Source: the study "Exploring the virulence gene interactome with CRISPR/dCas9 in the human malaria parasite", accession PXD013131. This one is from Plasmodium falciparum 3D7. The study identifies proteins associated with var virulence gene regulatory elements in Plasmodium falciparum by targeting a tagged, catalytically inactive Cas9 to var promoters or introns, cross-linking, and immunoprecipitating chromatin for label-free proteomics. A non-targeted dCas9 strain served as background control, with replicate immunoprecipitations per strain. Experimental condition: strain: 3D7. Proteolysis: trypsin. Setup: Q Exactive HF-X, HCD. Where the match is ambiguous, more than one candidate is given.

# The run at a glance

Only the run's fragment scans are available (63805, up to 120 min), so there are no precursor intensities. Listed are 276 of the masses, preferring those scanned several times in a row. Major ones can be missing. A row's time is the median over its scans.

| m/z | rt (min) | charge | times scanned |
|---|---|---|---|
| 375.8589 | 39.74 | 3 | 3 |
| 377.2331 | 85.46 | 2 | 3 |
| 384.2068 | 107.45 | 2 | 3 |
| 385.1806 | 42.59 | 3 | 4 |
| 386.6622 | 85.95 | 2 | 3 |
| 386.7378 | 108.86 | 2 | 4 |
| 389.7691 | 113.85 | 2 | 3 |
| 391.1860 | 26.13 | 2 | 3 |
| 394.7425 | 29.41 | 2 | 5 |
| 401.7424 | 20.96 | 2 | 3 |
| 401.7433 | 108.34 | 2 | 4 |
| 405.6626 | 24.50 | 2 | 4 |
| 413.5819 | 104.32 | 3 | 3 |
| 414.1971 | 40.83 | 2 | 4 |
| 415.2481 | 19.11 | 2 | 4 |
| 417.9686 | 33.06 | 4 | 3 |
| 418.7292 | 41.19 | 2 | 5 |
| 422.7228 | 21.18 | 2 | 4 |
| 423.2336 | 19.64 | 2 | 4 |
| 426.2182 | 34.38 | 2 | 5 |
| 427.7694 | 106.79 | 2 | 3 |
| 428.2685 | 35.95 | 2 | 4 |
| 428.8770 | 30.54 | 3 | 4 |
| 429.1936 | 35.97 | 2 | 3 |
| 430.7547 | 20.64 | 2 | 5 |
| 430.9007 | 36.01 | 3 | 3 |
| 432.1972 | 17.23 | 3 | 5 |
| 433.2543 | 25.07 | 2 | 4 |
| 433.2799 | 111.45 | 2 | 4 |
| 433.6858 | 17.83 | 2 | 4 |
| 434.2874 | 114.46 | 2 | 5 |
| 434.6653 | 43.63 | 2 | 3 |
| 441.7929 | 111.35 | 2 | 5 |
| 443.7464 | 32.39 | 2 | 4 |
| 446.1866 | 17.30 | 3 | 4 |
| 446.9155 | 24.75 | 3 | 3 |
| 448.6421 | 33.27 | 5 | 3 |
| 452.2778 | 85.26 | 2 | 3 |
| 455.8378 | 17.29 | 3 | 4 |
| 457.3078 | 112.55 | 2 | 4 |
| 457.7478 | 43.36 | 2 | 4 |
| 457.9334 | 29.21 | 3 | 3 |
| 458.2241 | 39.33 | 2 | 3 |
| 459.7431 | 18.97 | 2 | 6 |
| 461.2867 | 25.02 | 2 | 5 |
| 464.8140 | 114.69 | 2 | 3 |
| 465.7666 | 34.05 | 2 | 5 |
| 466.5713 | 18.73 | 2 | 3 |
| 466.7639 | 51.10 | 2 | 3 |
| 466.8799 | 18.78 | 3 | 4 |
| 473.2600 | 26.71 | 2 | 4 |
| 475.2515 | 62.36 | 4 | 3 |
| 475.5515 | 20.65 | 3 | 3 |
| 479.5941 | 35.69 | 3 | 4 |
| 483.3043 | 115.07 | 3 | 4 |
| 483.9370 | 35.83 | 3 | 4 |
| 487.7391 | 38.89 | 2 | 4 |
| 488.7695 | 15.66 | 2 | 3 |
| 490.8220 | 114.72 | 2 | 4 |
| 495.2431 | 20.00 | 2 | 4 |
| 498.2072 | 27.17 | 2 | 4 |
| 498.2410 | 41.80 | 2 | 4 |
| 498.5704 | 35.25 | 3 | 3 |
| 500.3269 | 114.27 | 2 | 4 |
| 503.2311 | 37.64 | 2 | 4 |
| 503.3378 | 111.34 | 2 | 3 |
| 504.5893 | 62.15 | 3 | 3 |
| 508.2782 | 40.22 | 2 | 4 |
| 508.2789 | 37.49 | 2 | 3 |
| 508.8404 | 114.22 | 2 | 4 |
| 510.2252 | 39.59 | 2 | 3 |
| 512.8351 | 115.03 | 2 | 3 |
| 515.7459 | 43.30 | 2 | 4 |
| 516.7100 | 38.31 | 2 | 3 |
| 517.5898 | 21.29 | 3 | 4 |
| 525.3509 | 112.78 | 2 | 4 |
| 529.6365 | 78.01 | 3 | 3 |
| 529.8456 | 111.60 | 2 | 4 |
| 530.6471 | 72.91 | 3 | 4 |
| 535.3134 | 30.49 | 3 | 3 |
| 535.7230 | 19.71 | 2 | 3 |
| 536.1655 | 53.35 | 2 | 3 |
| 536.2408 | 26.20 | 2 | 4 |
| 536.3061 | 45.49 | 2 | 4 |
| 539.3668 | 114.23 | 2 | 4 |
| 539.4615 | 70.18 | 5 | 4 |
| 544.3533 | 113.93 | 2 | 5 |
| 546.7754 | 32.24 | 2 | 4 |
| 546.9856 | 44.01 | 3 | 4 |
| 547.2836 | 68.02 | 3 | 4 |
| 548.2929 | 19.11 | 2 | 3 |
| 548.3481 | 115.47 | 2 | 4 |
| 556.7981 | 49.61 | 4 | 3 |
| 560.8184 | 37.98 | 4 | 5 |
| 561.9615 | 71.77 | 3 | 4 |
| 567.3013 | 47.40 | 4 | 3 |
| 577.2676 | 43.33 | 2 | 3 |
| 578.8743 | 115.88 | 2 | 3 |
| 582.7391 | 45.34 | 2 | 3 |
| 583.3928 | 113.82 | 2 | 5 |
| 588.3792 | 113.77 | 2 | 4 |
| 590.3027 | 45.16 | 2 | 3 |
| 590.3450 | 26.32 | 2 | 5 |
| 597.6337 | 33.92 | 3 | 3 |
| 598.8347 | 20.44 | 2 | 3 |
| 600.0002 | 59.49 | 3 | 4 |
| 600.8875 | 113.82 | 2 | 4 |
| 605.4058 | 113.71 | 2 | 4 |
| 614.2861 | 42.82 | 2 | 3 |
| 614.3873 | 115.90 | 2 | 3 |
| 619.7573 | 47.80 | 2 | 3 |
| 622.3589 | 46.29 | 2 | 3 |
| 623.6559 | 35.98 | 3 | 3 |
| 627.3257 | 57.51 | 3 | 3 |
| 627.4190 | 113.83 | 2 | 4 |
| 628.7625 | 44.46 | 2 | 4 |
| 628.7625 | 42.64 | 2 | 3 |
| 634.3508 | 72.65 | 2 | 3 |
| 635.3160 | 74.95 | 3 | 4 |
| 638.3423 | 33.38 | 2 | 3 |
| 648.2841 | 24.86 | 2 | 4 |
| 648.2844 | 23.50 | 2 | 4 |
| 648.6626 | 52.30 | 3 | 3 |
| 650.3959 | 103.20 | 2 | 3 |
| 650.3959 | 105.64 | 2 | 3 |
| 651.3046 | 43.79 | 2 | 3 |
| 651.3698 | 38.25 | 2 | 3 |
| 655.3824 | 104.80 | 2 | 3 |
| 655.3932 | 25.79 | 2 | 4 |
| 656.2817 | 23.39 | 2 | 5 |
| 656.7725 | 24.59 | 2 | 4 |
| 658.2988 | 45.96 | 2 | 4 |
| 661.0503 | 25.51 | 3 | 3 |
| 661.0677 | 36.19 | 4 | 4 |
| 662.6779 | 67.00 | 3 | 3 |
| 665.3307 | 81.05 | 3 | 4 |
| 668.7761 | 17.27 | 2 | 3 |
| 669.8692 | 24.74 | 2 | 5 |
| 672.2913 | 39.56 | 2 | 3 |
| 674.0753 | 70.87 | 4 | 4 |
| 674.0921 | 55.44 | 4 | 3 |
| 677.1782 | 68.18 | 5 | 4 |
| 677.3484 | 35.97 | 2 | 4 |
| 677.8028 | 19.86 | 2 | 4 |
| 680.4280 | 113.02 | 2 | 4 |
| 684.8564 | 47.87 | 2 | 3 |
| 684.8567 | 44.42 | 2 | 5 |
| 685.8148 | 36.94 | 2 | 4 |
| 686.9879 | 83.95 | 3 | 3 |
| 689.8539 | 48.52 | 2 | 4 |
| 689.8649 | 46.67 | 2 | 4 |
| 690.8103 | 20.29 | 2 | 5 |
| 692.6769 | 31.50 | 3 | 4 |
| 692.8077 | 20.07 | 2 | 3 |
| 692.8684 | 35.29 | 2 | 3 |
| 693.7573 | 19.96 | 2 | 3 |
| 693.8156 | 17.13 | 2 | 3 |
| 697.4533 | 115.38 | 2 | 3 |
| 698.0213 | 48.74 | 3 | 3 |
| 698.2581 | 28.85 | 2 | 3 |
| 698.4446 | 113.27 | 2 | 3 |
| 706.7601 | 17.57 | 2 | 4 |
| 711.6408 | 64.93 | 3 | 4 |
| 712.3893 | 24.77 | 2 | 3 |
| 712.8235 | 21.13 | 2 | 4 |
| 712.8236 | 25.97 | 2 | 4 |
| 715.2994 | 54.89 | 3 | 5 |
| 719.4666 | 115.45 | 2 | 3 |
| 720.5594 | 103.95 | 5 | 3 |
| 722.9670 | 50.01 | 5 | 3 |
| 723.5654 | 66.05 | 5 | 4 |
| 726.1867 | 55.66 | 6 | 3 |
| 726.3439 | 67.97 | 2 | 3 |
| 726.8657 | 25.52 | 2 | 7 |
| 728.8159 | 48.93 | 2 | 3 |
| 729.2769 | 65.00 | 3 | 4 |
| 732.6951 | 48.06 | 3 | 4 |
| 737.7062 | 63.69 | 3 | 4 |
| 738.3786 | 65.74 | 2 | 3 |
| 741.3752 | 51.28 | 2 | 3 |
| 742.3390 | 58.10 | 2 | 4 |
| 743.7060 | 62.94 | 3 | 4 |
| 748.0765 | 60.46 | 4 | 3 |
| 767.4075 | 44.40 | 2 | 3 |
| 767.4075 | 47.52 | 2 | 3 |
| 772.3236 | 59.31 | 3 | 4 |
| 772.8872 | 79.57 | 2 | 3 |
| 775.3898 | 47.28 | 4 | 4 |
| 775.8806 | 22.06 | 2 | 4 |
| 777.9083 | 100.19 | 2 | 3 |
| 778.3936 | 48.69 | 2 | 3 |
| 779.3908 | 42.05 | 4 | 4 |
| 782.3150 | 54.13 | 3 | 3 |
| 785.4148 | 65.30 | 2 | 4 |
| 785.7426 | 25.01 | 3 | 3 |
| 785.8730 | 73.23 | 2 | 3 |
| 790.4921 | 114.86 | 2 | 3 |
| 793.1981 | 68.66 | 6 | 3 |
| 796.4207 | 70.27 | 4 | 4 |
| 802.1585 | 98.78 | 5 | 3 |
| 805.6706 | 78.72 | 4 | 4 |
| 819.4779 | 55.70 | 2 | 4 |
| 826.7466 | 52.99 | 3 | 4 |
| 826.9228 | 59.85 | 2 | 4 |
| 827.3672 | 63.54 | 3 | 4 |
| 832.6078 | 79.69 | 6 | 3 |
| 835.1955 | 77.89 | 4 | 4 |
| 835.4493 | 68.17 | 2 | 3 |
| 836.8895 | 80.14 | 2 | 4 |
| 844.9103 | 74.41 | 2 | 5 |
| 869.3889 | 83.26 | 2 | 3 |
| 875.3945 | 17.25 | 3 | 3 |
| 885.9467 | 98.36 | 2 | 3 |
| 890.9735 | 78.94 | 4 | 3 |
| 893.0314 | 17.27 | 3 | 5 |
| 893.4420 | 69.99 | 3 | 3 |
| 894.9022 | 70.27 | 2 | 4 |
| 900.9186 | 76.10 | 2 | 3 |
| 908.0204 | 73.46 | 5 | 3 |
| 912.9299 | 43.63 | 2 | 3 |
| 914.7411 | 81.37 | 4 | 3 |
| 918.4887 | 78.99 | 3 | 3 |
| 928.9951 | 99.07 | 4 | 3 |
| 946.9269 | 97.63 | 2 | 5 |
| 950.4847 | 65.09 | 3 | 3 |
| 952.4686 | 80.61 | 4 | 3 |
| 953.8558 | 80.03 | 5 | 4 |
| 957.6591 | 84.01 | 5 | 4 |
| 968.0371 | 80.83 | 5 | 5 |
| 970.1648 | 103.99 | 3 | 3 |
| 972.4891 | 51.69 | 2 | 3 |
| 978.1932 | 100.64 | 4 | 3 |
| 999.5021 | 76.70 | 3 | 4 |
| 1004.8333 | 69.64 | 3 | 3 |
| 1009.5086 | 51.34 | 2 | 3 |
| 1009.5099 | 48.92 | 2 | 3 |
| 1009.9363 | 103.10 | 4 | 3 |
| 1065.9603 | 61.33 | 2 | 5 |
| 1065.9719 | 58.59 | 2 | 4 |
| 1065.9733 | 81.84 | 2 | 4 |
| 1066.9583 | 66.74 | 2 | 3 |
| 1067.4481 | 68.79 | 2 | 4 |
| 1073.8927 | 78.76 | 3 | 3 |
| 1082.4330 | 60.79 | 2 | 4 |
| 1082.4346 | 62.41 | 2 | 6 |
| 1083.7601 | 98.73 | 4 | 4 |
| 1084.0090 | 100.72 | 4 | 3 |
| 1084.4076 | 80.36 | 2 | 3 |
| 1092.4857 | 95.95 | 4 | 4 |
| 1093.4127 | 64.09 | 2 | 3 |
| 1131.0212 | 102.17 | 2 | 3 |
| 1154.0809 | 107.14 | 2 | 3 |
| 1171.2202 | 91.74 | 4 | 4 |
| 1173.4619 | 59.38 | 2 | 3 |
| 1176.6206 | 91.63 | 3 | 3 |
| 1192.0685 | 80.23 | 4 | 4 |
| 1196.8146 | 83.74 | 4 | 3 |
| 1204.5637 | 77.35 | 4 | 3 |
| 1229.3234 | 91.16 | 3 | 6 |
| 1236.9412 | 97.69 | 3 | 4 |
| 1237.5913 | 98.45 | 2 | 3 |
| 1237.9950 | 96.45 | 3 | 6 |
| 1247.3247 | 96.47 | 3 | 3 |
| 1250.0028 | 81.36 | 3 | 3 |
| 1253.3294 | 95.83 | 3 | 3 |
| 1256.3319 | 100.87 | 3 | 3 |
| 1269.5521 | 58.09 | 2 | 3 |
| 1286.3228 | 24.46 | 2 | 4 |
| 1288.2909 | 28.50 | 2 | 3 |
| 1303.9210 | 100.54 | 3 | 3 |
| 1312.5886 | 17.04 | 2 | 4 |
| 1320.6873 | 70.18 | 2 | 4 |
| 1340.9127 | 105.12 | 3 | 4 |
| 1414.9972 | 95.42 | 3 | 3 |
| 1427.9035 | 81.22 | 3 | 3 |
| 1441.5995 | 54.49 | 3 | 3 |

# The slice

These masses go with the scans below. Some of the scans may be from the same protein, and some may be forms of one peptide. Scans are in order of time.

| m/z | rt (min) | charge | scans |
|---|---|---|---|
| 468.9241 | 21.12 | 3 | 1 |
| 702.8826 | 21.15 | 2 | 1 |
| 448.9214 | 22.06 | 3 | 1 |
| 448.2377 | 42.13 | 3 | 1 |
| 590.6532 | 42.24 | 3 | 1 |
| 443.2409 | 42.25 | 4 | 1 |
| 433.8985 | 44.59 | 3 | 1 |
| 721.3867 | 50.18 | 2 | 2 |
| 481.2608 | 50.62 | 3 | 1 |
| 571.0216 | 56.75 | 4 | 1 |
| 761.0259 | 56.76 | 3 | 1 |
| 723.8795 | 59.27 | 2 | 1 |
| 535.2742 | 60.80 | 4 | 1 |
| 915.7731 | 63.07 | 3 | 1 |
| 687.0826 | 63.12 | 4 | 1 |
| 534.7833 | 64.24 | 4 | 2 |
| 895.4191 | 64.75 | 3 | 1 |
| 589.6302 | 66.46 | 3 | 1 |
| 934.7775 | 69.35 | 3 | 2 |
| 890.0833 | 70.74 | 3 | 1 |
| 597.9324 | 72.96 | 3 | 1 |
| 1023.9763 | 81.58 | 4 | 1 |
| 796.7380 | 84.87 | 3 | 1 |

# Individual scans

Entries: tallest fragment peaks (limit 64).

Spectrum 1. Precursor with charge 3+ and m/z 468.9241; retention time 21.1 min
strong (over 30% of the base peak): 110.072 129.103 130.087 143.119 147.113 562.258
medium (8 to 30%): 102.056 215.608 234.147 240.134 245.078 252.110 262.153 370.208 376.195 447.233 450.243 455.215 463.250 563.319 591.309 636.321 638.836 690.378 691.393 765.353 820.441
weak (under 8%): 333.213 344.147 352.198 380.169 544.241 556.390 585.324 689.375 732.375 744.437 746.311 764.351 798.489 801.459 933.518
Potential peptides:
1. KDEVIEKTEVSK (0.99)
From: Rhoptry-associated protein 1 (PF3D7_1410400, Q8ILZ1)
Peak identities: imm E (102.056), y1-H2O (129.103), y1-NH3 (130.087), y1 (147.113), y2 (234.147), y3 (333.213), DEV internal (344.147), b4-NH3 (455.215), parent-NH3^3 (463.250), b5 (585.324), y11^2 (638.836), y6 (691.393), y7 (820.441), y8 (933.518)

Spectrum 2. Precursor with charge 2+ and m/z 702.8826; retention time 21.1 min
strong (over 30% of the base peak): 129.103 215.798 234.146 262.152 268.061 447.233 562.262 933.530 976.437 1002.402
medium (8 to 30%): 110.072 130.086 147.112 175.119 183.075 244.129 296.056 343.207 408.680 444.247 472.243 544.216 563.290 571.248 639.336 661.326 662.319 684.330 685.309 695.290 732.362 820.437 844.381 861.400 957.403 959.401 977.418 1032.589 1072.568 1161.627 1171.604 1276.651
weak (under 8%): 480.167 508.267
Same neutral mass as scan 1, in a different charge state and at about the same time. Shared peaks include scan 1's y1, y2, y7 and y8.
Potential peptides:
1. KDEVIEKTEVSK (0.99)
From: Rhoptry-associated protein 1 (PF3D7_1410400, Q8ILZ1)
Peak identities: y1-H2O (129.103), y1-NH3 (130.086), y1 (147.112), y2 (234.146), b2 (244.129), y4-H2O (444.247), b4 (472.243), y7 (820.437), y8 (933.530), y9 (1032.589), b9 (1072.568), y10 (1161.627), b10 (1171.604), y11 (1276.651)

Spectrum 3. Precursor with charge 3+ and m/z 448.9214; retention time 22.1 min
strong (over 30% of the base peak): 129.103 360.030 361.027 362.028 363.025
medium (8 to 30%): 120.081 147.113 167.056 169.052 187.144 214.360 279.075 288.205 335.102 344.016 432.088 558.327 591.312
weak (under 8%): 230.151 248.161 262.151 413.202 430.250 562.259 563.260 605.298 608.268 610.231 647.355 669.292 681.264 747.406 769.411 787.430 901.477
Potential peptides:
1. LTTKNPVTNQTK (0.90)
From: Eukaryotic peptide chain release factor subunit 1 (PF3D7_0212300, O96203)
Peak identities: y1-H2O (129.103), y1 (147.113), a2 (187.144), y2-H2O (230.151), y2 (248.161), b5 (558.327), y5 (591.312), y7 (787.430), y8 (901.477)

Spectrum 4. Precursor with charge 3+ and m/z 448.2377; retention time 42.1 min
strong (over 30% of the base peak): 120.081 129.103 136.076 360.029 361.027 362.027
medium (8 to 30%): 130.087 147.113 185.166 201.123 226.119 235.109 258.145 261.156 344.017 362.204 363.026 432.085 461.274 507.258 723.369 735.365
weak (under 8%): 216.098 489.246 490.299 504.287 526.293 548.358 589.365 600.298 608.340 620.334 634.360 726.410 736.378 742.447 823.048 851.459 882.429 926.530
Potential peptides:
1. KYGASLDFVTNK (0.99)
From: Eukaryotic peptide chain release factor subunit 1 (PF3D7_0212300, O96203)
Peak identities: imm F (120.081), y1-H2O (129.103), y1-NH3 (130.087), imm Y (136.076), y1 (147.113), GAS internal (216.098), y2 (261.156), y3 (362.204), y4 (461.274), b5-H2O (489.246), b5 (507.258), y5 (608.340), b6 (620.334), y6 (723.369), b7 (735.365), b8 (882.429)

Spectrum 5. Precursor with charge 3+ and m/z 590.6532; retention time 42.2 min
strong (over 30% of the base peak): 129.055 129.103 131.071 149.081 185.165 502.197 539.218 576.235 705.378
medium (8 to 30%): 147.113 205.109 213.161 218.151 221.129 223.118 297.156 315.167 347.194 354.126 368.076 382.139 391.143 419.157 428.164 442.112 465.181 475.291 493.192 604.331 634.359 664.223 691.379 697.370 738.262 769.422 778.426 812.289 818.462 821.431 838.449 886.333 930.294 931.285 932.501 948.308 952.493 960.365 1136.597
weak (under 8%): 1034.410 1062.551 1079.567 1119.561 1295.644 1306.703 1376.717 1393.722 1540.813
Potential peptides:
1. KTFSGIGFNLTEKEAK (0.99)
From: Rhoptry-associated protein 1 (PF3D7_1410400, Q8ILZ1)
Peak identities: y1-H2O (129.103), y1 (147.113), y2 (218.151), SGIG internal (315.167), y3 (347.194), y4 (475.291), y5 (604.331), b6 (634.359), b7 (691.379), y13^2 (697.370), y6 (705.378), y7 (818.462), y15^2 (821.431), b8 (838.449), y8 (932.501), b9 (952.493), y9-NH3 (1062.551), y9 (1079.567), y10-NH3 (1119.561), y10 (1136.597), y12 (1306.703), y13-NH3 (1376.717), y13 (1393.722), y14 (1540.813)

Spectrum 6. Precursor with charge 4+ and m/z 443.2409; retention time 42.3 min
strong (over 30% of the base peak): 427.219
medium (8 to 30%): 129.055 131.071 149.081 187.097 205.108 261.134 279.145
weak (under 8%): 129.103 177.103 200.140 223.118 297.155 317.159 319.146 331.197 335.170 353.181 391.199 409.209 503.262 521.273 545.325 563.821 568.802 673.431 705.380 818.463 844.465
Potential peptides:
1. KTFSGIGFNLTEKEAK (0.90)
From: Rhoptry-associated protein 1 (PF3D7_1410400, Q8ILZ1)
Peak identities: y1-H2O (129.103), y2-H2O (200.140), b5-H2O (503.262), b5 (521.273), y10^2 (568.802), y6 (705.380), y7 (818.463)

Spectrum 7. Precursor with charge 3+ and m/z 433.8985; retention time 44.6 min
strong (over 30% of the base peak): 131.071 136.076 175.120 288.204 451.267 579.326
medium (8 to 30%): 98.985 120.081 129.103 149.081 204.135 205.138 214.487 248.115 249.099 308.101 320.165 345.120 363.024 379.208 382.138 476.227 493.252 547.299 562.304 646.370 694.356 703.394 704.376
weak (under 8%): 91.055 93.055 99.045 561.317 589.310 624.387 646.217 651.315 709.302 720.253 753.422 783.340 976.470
Potential peptides:
1. QHINIDQYIR (0.99)
From: V-type proton ATPase subunit C (PF3D7_0106100, Q8I280)
Peak identities: imm Y (136.076), y1 (175.120), b2-H2O (248.115), b2-NH3 (249.099), y2 (288.204), b3 (379.208), y3 (451.267), b4-NH3 (476.227), b4 (493.252), y4-H2O (561.317), y4-NH3 (562.304), y4 (579.326), b5-NH3 (589.310), y5 (694.356)

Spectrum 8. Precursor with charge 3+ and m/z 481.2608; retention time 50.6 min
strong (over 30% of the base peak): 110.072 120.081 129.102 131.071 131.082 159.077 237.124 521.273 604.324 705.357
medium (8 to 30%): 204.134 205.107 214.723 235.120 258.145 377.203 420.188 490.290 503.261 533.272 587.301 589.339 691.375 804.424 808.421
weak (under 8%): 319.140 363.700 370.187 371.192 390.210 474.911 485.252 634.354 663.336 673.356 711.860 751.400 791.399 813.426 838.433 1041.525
Against scan 6, the neutral mass is about 328.17 Da lighter. Recurring here: that scan's b5. Moved by the same mass: that scan's y6 to 377.203 (y3 here), y7 to 490.290 (y4 here).
Potential peptides:
1. KTFSGIGFNLTEK (0.99)
From: Rhoptry-associated protein 1 (PF3D7_1410400, Q8ILZ1)
Peak identities: imm F (120.081), y1-H2O (129.102), y2-H2O (258.145), GFN internal (319.140), y3 (377.203), y4 (490.290), b5-H2O (503.261), b5 (521.273), y10^2 (533.272), y5-NH3 (587.301), y5 (604.324), b6 (634.354), b7-H2O (673.356), b7 (691.375), y6 (751.400), y7-NH3 (791.399), y7 (808.421), b8 (838.433)

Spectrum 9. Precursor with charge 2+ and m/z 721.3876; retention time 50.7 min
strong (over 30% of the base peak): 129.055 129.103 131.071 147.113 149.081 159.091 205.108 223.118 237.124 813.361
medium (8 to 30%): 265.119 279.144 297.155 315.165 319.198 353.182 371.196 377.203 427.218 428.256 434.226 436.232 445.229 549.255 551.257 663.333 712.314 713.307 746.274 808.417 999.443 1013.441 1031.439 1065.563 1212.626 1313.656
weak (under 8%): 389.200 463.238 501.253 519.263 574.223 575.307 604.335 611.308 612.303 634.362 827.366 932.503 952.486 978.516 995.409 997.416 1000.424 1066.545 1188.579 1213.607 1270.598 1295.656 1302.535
Same neutral mass as scan 8, in a different charge state and at about the same time. The peaks in common include that scan's b6, y3, y5 and y7.
Potential peptides:
1. KTFSGIGFNLTEK (0.90)
From: Rhoptry-associated protein 1 (PF3D7_1410400, Q8ILZ1)
Peak identities: y1-H2O (129.103), y1 (147.113), y3 (377.203), b11-NH3^2 (575.307), y5 (604.335), b6 (634.362), y7 (808.417), b9 (952.486), y9 (978.516), b10 (1065.563), y11 (1212.626), b12 (1295.656), y12 (1313.656)

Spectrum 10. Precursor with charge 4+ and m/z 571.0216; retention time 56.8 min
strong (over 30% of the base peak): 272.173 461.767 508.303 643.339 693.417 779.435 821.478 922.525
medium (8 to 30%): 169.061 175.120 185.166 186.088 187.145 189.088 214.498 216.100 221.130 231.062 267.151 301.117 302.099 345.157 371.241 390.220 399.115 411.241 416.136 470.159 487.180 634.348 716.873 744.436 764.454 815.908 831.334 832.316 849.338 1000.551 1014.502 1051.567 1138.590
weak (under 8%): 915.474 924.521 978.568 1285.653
Potential peptides:
1. ANDDAFNTFFSETGAGKHVPR (0.99)
From: Tubulin alpha chain (PF3D7_0903700, Q6ZLZ9)
Peak identities: b2-NH3 (169.061), y1 (175.120), b2 (186.088), NT internal (216.100), DD internal (231.062), y2 (272.173), b3 (301.117), DDA internal (302.099), y3 (371.241), b4-NH3 (399.115), y8^2 (411.241), b4 (416.136), y9^2 (461.767), b5-NH3 (470.159), b5 (487.180), y4 (508.303), y12^2 (643.339), y6 (693.417), y13^2 (716.873), y7 (764.454), y15-NH3^2 (815.908), y8 (821.478), b8-H2O (831.334), b8-NH3 (832.316), b8 (849.338), y9 (922.525), y10 (1051.567), y11 (1138.590), y12 (1285.653)

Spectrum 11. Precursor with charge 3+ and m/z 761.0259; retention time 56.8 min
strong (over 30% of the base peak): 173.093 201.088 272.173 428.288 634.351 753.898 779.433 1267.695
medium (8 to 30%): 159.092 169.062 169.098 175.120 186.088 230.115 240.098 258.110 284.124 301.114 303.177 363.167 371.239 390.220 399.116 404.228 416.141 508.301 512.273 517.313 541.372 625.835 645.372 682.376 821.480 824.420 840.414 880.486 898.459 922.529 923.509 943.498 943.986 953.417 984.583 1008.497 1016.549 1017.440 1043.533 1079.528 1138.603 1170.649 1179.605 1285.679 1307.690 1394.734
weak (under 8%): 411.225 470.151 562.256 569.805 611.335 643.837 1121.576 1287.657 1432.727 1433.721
The same neutral mass as scan 10, at another charge and at about the same time. Recurring here: that scan's y1, y2, y3, y4, y8, y9, y11 and y12.
Potential peptides:
1. ANDDAFNTFFSETGAGKHVPR (0.99)
From: Tubulin alpha chain (PF3D7_0903700, Q6ZLZ9)
Peak identities: b2-NH3 (169.062), y1 (175.120), b2 (186.088), TGA internal (230.115), y2 (272.173), b3 (301.114), FNT internal (363.167), y3 (371.239), b4-NH3 (399.116), b4 (416.141), b5-NH3 (470.151), y4 (508.301), y11^2 (569.805), y8 (821.480), y15^2 (824.420), y9 (922.529), y11-NH3 (1121.576), y11 (1138.603), y12 (1285.679), y13 (1432.727), y13 iso1 (1433.721)

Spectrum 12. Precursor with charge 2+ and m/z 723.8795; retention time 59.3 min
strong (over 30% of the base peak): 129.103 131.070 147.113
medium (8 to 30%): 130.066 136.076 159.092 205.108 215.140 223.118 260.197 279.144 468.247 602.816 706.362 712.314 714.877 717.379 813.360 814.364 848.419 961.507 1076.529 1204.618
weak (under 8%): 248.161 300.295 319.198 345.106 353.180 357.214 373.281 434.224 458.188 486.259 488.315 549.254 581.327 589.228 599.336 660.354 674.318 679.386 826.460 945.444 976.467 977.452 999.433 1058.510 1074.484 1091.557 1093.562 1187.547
Potential peptides:
1. EIKDLMGGDDLIK (0.99)
From: Rhoptry-associated protein 1 (PF3D7_1410400, Q8ILZ1)
Peak identities: y1-H2O (129.103), y1 (147.113), a2 (215.140), y2 (260.197), GGDD internal (345.106), IKD internal (357.214), y3 (373.281), b4-H2O (468.247), b4 (486.259), y4 (488.315), b5-H2O (581.327), b5 (599.336), y11^2 (602.816), y6 (660.354), parent-H2O^2 (714.877), y7 (717.379), y8 (848.419), y9 (961.507), y10-H2O (1058.510), b10 (1074.484), y10 (1076.529), b11 (1187.547), y11 (1204.618)

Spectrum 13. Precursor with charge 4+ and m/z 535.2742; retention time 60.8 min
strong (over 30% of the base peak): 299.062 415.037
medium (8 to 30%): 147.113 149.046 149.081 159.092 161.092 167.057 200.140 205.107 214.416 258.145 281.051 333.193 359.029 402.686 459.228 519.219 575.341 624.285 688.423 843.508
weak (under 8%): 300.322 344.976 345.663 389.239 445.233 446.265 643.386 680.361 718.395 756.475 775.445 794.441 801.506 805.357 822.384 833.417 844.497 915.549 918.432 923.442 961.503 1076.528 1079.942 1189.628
Potential peptides:
1. STEQFKDLIDKDGNTLWK (0.90)
From: V-type proton ATPase subunit C (PF3D7_0106100, Q8I280)
Peak identities: y1 (147.113), imm W (159.092), a2 (161.092), y2 (333.193), y6 (718.395), y7 (833.417), y8 (961.503), y9 (1076.528), y10 (1189.628)

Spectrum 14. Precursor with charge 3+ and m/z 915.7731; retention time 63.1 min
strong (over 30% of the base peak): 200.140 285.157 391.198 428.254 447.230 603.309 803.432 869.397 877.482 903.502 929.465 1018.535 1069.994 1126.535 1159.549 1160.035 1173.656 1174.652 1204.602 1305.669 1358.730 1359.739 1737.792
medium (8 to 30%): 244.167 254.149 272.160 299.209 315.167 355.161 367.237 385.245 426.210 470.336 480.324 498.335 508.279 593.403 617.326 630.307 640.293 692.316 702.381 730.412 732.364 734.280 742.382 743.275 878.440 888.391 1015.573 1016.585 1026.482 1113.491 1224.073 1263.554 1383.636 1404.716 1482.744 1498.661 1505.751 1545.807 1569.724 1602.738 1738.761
Potential peptides:
1. IGKESDEEPFMFSENKFLENQVK (0.90)
From: Rhoptry-associated protein 1 (PF3D7_1410400, Q8ILZ1)
Peak identities: b3 (299.209), b4 (428.254), y5 (617.326), b6 (630.307), y6 (730.412), y7 (877.482), b8 (888.391), y15^2 (929.465), y19^2 (1159.549), y20^2 (1224.073), b11 (1263.554), y12 (1482.744)

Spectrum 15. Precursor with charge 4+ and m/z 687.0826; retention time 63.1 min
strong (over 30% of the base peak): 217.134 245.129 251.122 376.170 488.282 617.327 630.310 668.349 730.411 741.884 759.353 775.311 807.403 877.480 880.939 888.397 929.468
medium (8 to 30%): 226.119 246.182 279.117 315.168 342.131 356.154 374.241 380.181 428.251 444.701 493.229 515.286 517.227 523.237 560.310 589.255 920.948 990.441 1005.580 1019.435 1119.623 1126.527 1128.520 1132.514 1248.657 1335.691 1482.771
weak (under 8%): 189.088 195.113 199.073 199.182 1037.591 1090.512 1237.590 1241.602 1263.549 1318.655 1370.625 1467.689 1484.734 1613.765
Same neutral mass as scan 14, at another charge and at about the same time. Recurring here: that scan's b6, b8, b11, y5, y6, y7, y12 and y15^2.
Potential peptides:
1. IGKESDEEPFMFSENKFLENQVK (0.99)
From: Rhoptry-associated protein 1 (PF3D7_1410400, Q8ILZ1)
Peak identities: PF-CO internal (217.134), PF internal (245.129), y2 (246.182), FM-CO internal (251.122), FM internal (279.117), GKE internal (315.168), y3 (374.241), PFM internal (376.170), b7^2 (380.181), b4 (428.251), b8^2 (444.701), y4 (488.282), b9^2 (493.229), b5 (515.286), PFMF internal (523.237), y9^2 (560.310), y5 (617.327), b6 (630.310), y11^2 (668.349), y6 (730.411), y12^2 (741.884), b7 (759.353), y13^2 (807.403), y7 (877.480), y14^2 (880.939), b8 (888.397), y15-NH3^2 (920.948), y15^2 (929.468), y8 (1005.580), y9 (1119.623), b10 (1132.514), y10 (1248.657), b11 (1263.549), y11-NH3 (1318.655), y11 (1335.691), y12 (1482.771)

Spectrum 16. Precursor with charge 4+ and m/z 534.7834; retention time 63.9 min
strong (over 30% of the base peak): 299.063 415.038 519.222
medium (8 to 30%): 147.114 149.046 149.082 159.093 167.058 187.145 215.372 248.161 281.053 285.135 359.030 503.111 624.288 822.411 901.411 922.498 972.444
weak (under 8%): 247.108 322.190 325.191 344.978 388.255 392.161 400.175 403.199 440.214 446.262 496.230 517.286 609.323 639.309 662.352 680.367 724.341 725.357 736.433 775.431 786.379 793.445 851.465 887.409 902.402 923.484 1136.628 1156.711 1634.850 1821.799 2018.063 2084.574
Potential peptides:
1. FHPNIDYLTLADGYKLQK (0.90)
From: Rhoptry-associated protein 1 (PF3D7_1410400, Q8ILZ1)
Peak identities: y1 (147.114), b2 (285.135), y3 (388.255), b4 (496.230), b5 (609.323), b6 (724.341), y6 (736.433), y7 (851.465), b7 (887.409), y8 (922.498), y10 (1136.628)

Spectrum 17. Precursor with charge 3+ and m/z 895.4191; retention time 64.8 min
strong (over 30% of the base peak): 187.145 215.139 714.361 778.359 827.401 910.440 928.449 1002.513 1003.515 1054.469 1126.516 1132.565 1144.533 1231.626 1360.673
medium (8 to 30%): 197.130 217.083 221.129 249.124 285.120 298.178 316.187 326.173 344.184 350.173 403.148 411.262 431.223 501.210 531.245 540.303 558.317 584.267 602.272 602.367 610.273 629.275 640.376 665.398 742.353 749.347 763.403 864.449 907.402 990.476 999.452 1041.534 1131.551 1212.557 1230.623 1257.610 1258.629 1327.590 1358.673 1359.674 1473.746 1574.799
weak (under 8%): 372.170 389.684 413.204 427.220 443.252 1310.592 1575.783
Potential peptides:
1. AYHEQLSVSEITNSAFEPANMM[Oxidation]AK (0.55)
2. AYHEQLSVSEITNSAFEPANM[Oxidation]MAK (0.45)
These differ only in where the modification sits.
From: Tubulin alpha chain (PF3D7_0903700, Q6ZLZ9)
Peak identities for the leading candidate: EIT-H2O internal (326.173), EIT internal (344.184), b3 (372.170), y7^2 (389.684), b4 (501.210), y5 (610.273), b5 (629.275), a6 (714.361), b6 (742.353), y7 (778.359), y8 (907.402), b8-H2O (910.440), b8 (928.449), y9-CH4SO (990.476), y9 (1054.469), b10-H2O (1126.516), b10 (1144.533), y11 (1212.557), b11 (1257.610), b12 (1358.673), b12 iso1 (1359.674)

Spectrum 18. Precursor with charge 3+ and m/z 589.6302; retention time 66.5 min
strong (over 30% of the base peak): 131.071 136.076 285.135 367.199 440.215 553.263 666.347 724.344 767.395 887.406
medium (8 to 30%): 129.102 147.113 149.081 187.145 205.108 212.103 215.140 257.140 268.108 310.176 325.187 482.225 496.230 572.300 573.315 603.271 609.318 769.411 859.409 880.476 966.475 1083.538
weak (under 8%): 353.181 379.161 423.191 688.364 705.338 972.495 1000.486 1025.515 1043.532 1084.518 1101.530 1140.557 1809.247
Against scan 16, this peptide measures about 369.24 Da lighter. The peaks in common include scan 16's b2, b4, b5, b6, b7 and y1. Moved by the same mass: that scan's y6 to 367.199 (y3 here), y7 to 482.225 (y4 here), y8 to 553.263 (y5 here), y10 to 767.395 (y7 here).
Potential peptides:
1. FHPNIDYLTLADGYK (0.99)
From: Rhoptry-associated protein 1 (PF3D7_1410400, Q8ILZ1)
Peak identities: y1-H2O (129.102), imm Y (136.076), y1 (147.113), LT-CO internal (187.145), PN internal (212.103), LT internal (215.140), a2 (257.140), b2 (285.135), y2 (310.176), PNI internal (325.187), y3 (367.199), PNID internal (440.215), y4 (482.225), b4 (496.230), y5 (553.263), b5 (609.318), y6 (666.347), b6 (724.344), y7 (767.395), a7 (859.409), y8 (880.476), b7 (887.406), a8 (972.495), b8 (1000.486), b9-NH3 (1084.518), b9 (1101.530), y10-H2O (1140.557)

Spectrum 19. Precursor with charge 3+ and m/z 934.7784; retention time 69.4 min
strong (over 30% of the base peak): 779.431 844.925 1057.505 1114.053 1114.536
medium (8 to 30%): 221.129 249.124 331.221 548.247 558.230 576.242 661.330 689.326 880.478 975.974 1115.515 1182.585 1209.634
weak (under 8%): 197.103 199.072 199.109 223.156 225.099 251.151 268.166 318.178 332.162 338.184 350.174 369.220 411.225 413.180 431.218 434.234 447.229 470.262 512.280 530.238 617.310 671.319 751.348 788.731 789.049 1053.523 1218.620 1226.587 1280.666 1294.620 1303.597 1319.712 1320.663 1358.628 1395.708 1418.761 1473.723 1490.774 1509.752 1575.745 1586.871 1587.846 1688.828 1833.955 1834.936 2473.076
Potential peptides:
1. YSTSHIYFDPTVASYAYYNLDRR (0.90)
From: Rhoptry-associated protein 1 (PF3D7_1410400, Q8ILZ1)
Peak identities: SH-CO internal (197.103), PT internal (199.109), HI-CO internal (223.156), SH internal (225.099), HI internal (251.151), y2 (331.221), SHI internal (338.184), STSH internal (413.180), a5 (548.247), b5-H2O (558.230), b5 (576.242), y9^2 (617.310), a6 (661.330), b6-H2O (671.319), b6 (689.326), y14^2 (844.925), y16^2 (975.974), y8-NH3 (1053.523), y17^2 (1057.505), y18^2 (1114.053), y19^2 (1182.585), y12-NH3 (1473.723)

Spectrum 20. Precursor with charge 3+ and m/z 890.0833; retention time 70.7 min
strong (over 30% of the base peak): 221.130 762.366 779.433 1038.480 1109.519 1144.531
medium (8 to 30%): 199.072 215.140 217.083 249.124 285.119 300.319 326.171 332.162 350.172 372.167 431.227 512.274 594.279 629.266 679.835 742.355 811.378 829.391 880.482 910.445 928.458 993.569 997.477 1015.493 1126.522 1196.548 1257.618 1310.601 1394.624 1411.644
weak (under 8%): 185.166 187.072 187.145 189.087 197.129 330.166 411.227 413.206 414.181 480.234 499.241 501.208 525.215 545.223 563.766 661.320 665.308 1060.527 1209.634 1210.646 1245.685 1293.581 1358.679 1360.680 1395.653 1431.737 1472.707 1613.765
Potential peptides:
1. AYHEQLSVSEITNSAFEPANMMAK (0.99)
From: Tubulin alpha chain (PF3D7_0903700, Q6ZLZ9)
Peak identities: IT-CO internal (187.145), SE-CO internal (189.087), IT-H2O internal (197.129), SE-H2O internal (199.072), IT internal (215.140), SE internal (217.083), SEI internal (330.166), y3-NH3 (332.162), b3 (372.167), PANM internal (414.181), y4 (480.234), b9-H2O^2 (499.241), b4 (501.208), PANMM internal (545.223), b10-H2O^2 (563.766), y5 (594.279), b5 (629.266), y6 (665.308), b12^2 (679.835), b6 (742.355), y7 (762.366), b7-H2O (811.378), b7 (829.391), b8-H2O (910.445), b8 (928.458), b9-H2O (997.477), b9 (1015.493), y9 (1038.480), y10 (1109.519), b10-H2O (1126.522), b10 (1144.531), y11 (1196.548), b11 (1257.618), y12-NH3 (1293.581), y12 (1310.601), b12 (1358.679), y13-NH3 (1394.624), y13 (1411.644), b13 (1472.707), b15-NH3 (1613.765)

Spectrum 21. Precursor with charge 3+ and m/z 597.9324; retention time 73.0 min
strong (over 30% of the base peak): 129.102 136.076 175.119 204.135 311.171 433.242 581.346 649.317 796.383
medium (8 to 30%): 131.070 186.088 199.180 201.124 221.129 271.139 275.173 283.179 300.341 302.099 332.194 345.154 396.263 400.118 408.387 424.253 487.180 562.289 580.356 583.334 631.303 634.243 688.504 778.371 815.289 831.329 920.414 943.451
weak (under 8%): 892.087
Against scan 11, this peptide measures about 489.28 Da lighter. Recurring here: that scan's b2. Shifted by that mass: that scan's y8 to 332.194 (y4 here), y9 to 433.242 (y5 here), y11 to 649.317 (y7 here), y12 to 796.383 (y8 here), y13 to 943.451 (y9 here).
Potential peptides:
1. ANDDAFNTFFSETGAGK (0.99)
From: Tubulin alpha chain (PF3D7_0903700, Q6ZLZ9)
Peak identities: y1-H2O (129.102), b2 (186.088), y2 (204.135), y3 (275.173), DDA internal (302.099), y4 (332.194), y5 (433.242), b5 (487.180), y6 (562.289), y7-H2O (631.303), b6 (634.243), y7 (649.317), y8-H2O (778.371), y8 (796.383), b8-H2O (831.329), y9 (943.451)

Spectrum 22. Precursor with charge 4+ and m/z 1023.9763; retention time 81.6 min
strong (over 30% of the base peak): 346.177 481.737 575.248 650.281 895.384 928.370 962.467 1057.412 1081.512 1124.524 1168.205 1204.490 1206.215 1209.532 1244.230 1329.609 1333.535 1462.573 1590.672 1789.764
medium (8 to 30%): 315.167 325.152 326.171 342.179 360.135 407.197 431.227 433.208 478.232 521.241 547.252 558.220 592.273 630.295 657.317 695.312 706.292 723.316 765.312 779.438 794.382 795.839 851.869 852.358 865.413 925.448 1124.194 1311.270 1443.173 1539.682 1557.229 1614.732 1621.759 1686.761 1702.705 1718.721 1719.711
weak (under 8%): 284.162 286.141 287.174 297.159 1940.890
Potential peptides:
1. YSLNNMEENINILKNEGDLVAQKEEFEYDENMEK (0.99)
From: Rhoptry-associated protein 1 (PF3D7_1410400, Q8ILZ1)
Peak identities: GDL internal (286.141), SLN-H2O internal (297.159), SLN internal (315.167), LNN internal (342.179), b3-H2O (346.177), NNM internal (360.135), y3 (407.197), b4 (478.232), y4 (521.241), b5-NH3 (575.248), b5 (592.273), y5 (650.281), b6-NH3 (706.292), b6 (723.316), y6 (765.312), y12^2 (795.839), b7 (852.358), y14^2 (895.384), y7 (928.370), y24^3 (962.467), y8 (1057.412), y28^3 (1124.194), y28^3 iso1 (1124.524), y9 (1204.490), y22^2 (1329.609), y10 (1333.535), y24^2 (1443.173), y11 (1462.573), y12 (1590.672), y13 (1718.721), y13 iso1 (1719.711), y14 (1789.764)

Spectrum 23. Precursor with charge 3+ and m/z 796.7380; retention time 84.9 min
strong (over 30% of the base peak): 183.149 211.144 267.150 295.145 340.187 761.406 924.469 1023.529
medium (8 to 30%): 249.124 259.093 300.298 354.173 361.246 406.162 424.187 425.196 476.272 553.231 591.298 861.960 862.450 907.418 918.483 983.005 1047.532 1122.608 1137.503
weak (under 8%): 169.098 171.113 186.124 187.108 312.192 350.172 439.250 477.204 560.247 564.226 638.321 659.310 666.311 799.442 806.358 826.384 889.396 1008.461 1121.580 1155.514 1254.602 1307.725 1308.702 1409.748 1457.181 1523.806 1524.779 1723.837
Potential peptides:
1. FFEEIAQDTGKVVYGIDDTLK (0.99)
From: Eukaryotic peptide chain release factor subunit 1 (PF3D7_0212300, O96203)
Peak identities: GI internal (171.113), GK internal (186.124), EE internal (259.093), a2 (267.150), b2 (295.145), y3 (361.246), FEE internal (406.162), b3 (424.187), y4 (476.272), b4 (553.231), y5 (591.298), a5 (638.321), b5 (666.311), y7 (761.406), y16^2 (861.960), y17^2 (918.483), y8 (924.469), y18^2 (983.005), y9 (1023.529), y19^2 (1047.532), y10 (1122.608), y12 (1307.725), y14 (1523.806)

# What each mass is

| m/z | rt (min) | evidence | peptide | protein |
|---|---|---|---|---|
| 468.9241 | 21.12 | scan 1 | KDEVIEKTEVSK | Rhoptry-associated protein 1 (Q8ILZ1) |
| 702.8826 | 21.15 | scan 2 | KDEVIEKTEVSK | Rhoptry-associated protein 1 (Q8ILZ1) |
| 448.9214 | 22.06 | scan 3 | LTTKNPVTNQTK | Eukaryotic peptide chain release factor subunit 1 (O96203) |
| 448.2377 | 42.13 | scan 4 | KYGASLDFVTNK | Eukaryotic peptide chain release factor subunit 1 (O96203) |
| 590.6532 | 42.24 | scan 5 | KTFSGIGFNLTEKEAK | Rhoptry-associated protein 1 (Q8ILZ1) |
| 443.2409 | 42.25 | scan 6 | KTFSGIGFNLTEKEAK | Rhoptry-associated protein 1 (Q8ILZ1) |
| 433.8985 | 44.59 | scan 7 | QHINIDQYIR | V-type proton ATPase subunit C (Q8I280) |
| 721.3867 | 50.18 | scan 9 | KTFSGIGFNLTEK | Rhoptry-associated protein 1 (Q8ILZ1) |
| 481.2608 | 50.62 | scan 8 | KTFSGIGFNLTEK | Rhoptry-associated protein 1 (Q8ILZ1) |
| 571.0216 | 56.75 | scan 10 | ANDDAFNTFFSETGAGKHVPR | Tubulin alpha chain (Q6ZLZ9) |
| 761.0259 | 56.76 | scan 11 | ANDDAFNTFFSETGAGKHVPR | Tubulin alpha chain (Q6ZLZ9) |
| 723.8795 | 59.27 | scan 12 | EIKDLMGGDDLIK | Rhoptry-associated protein 1 (Q8ILZ1) |
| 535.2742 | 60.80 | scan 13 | STEQFKDLIDKDGNTLWK | V-type proton ATPase subunit C (Q8I280) |
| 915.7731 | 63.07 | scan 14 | IGKESDEEPFMFSENKFLENQVK | Rhoptry-associated protein 1 (Q8ILZ1) |
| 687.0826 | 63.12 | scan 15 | IGKESDEEPFMFSENKFLENQVK | Rhoptry-associated protein 1 (Q8ILZ1) |
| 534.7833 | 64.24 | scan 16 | FHPNIDYLTLADGYKLQK | Rhoptry-associated protein 1 (Q8ILZ1) |
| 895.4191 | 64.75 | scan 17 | AYHEQLSVSEITNSAFEPANMM[Oxidation]AK (site uncertain) | Tubulin alpha chain (Q6ZLZ9) |
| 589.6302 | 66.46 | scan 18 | FHPNIDYLTLADGYK | Rhoptry-associated protein 1 (Q8ILZ1) |
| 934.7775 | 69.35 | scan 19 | YSTSHIYFDPTVASYAYYNLDRR | Rhoptry-associated protein 1 (Q8ILZ1) |
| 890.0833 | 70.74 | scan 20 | AYHEQLSVSEITNSAFEPANMMAK | Tubulin alpha chain (Q6ZLZ9) |
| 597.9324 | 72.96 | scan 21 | ANDDAFNTFFSETGAGK | Tubulin alpha chain (Q6ZLZ9) |
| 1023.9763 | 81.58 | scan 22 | YSLNNMEENINILKNEGDLVAQKEEFEYDENMEK | Rhoptry-associated protein 1 (Q8ILZ1) |
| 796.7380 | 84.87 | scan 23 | FFEEIAQDTGKVVYGIDDTLK | Eukaryotic peptide chain release factor subunit 1 (O96203) |

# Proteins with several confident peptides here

- Scans 1, 2, 5, 6, 8, 9, 12, 14, 15, 16, 18, 19 and 22: 9 peptides of Rhoptry-associated protein 1 (PF3D7_1410400, Q8ILZ1). These scans cover residues 220-253, 265-287, 307-334, 432-449, 476-488 and 666-688 of its 782 residues.
- Scans 3, 4 and 23: 3 peptides of Eukaryotic peptide chain release factor subunit 1 (PF3D7_0212300, O96203). These scans cover residues 286-306, 327-338 and 378-389 of its 427 residues.
- Scans 7 and 13: 2 peptides of V-type proton ATPase subunit C (PF3D7_0106100, Q8I280). These scans cover residues 98-107 and 221-238 of its 383 residues.
- Scans 10, 11, 17, 20 and 21: 3 peptides of Tubulin alpha chain (PF3D7_0903700, Q6ZLZ9). These scans cover residues 44-64 and 281-304 of its 453 residues.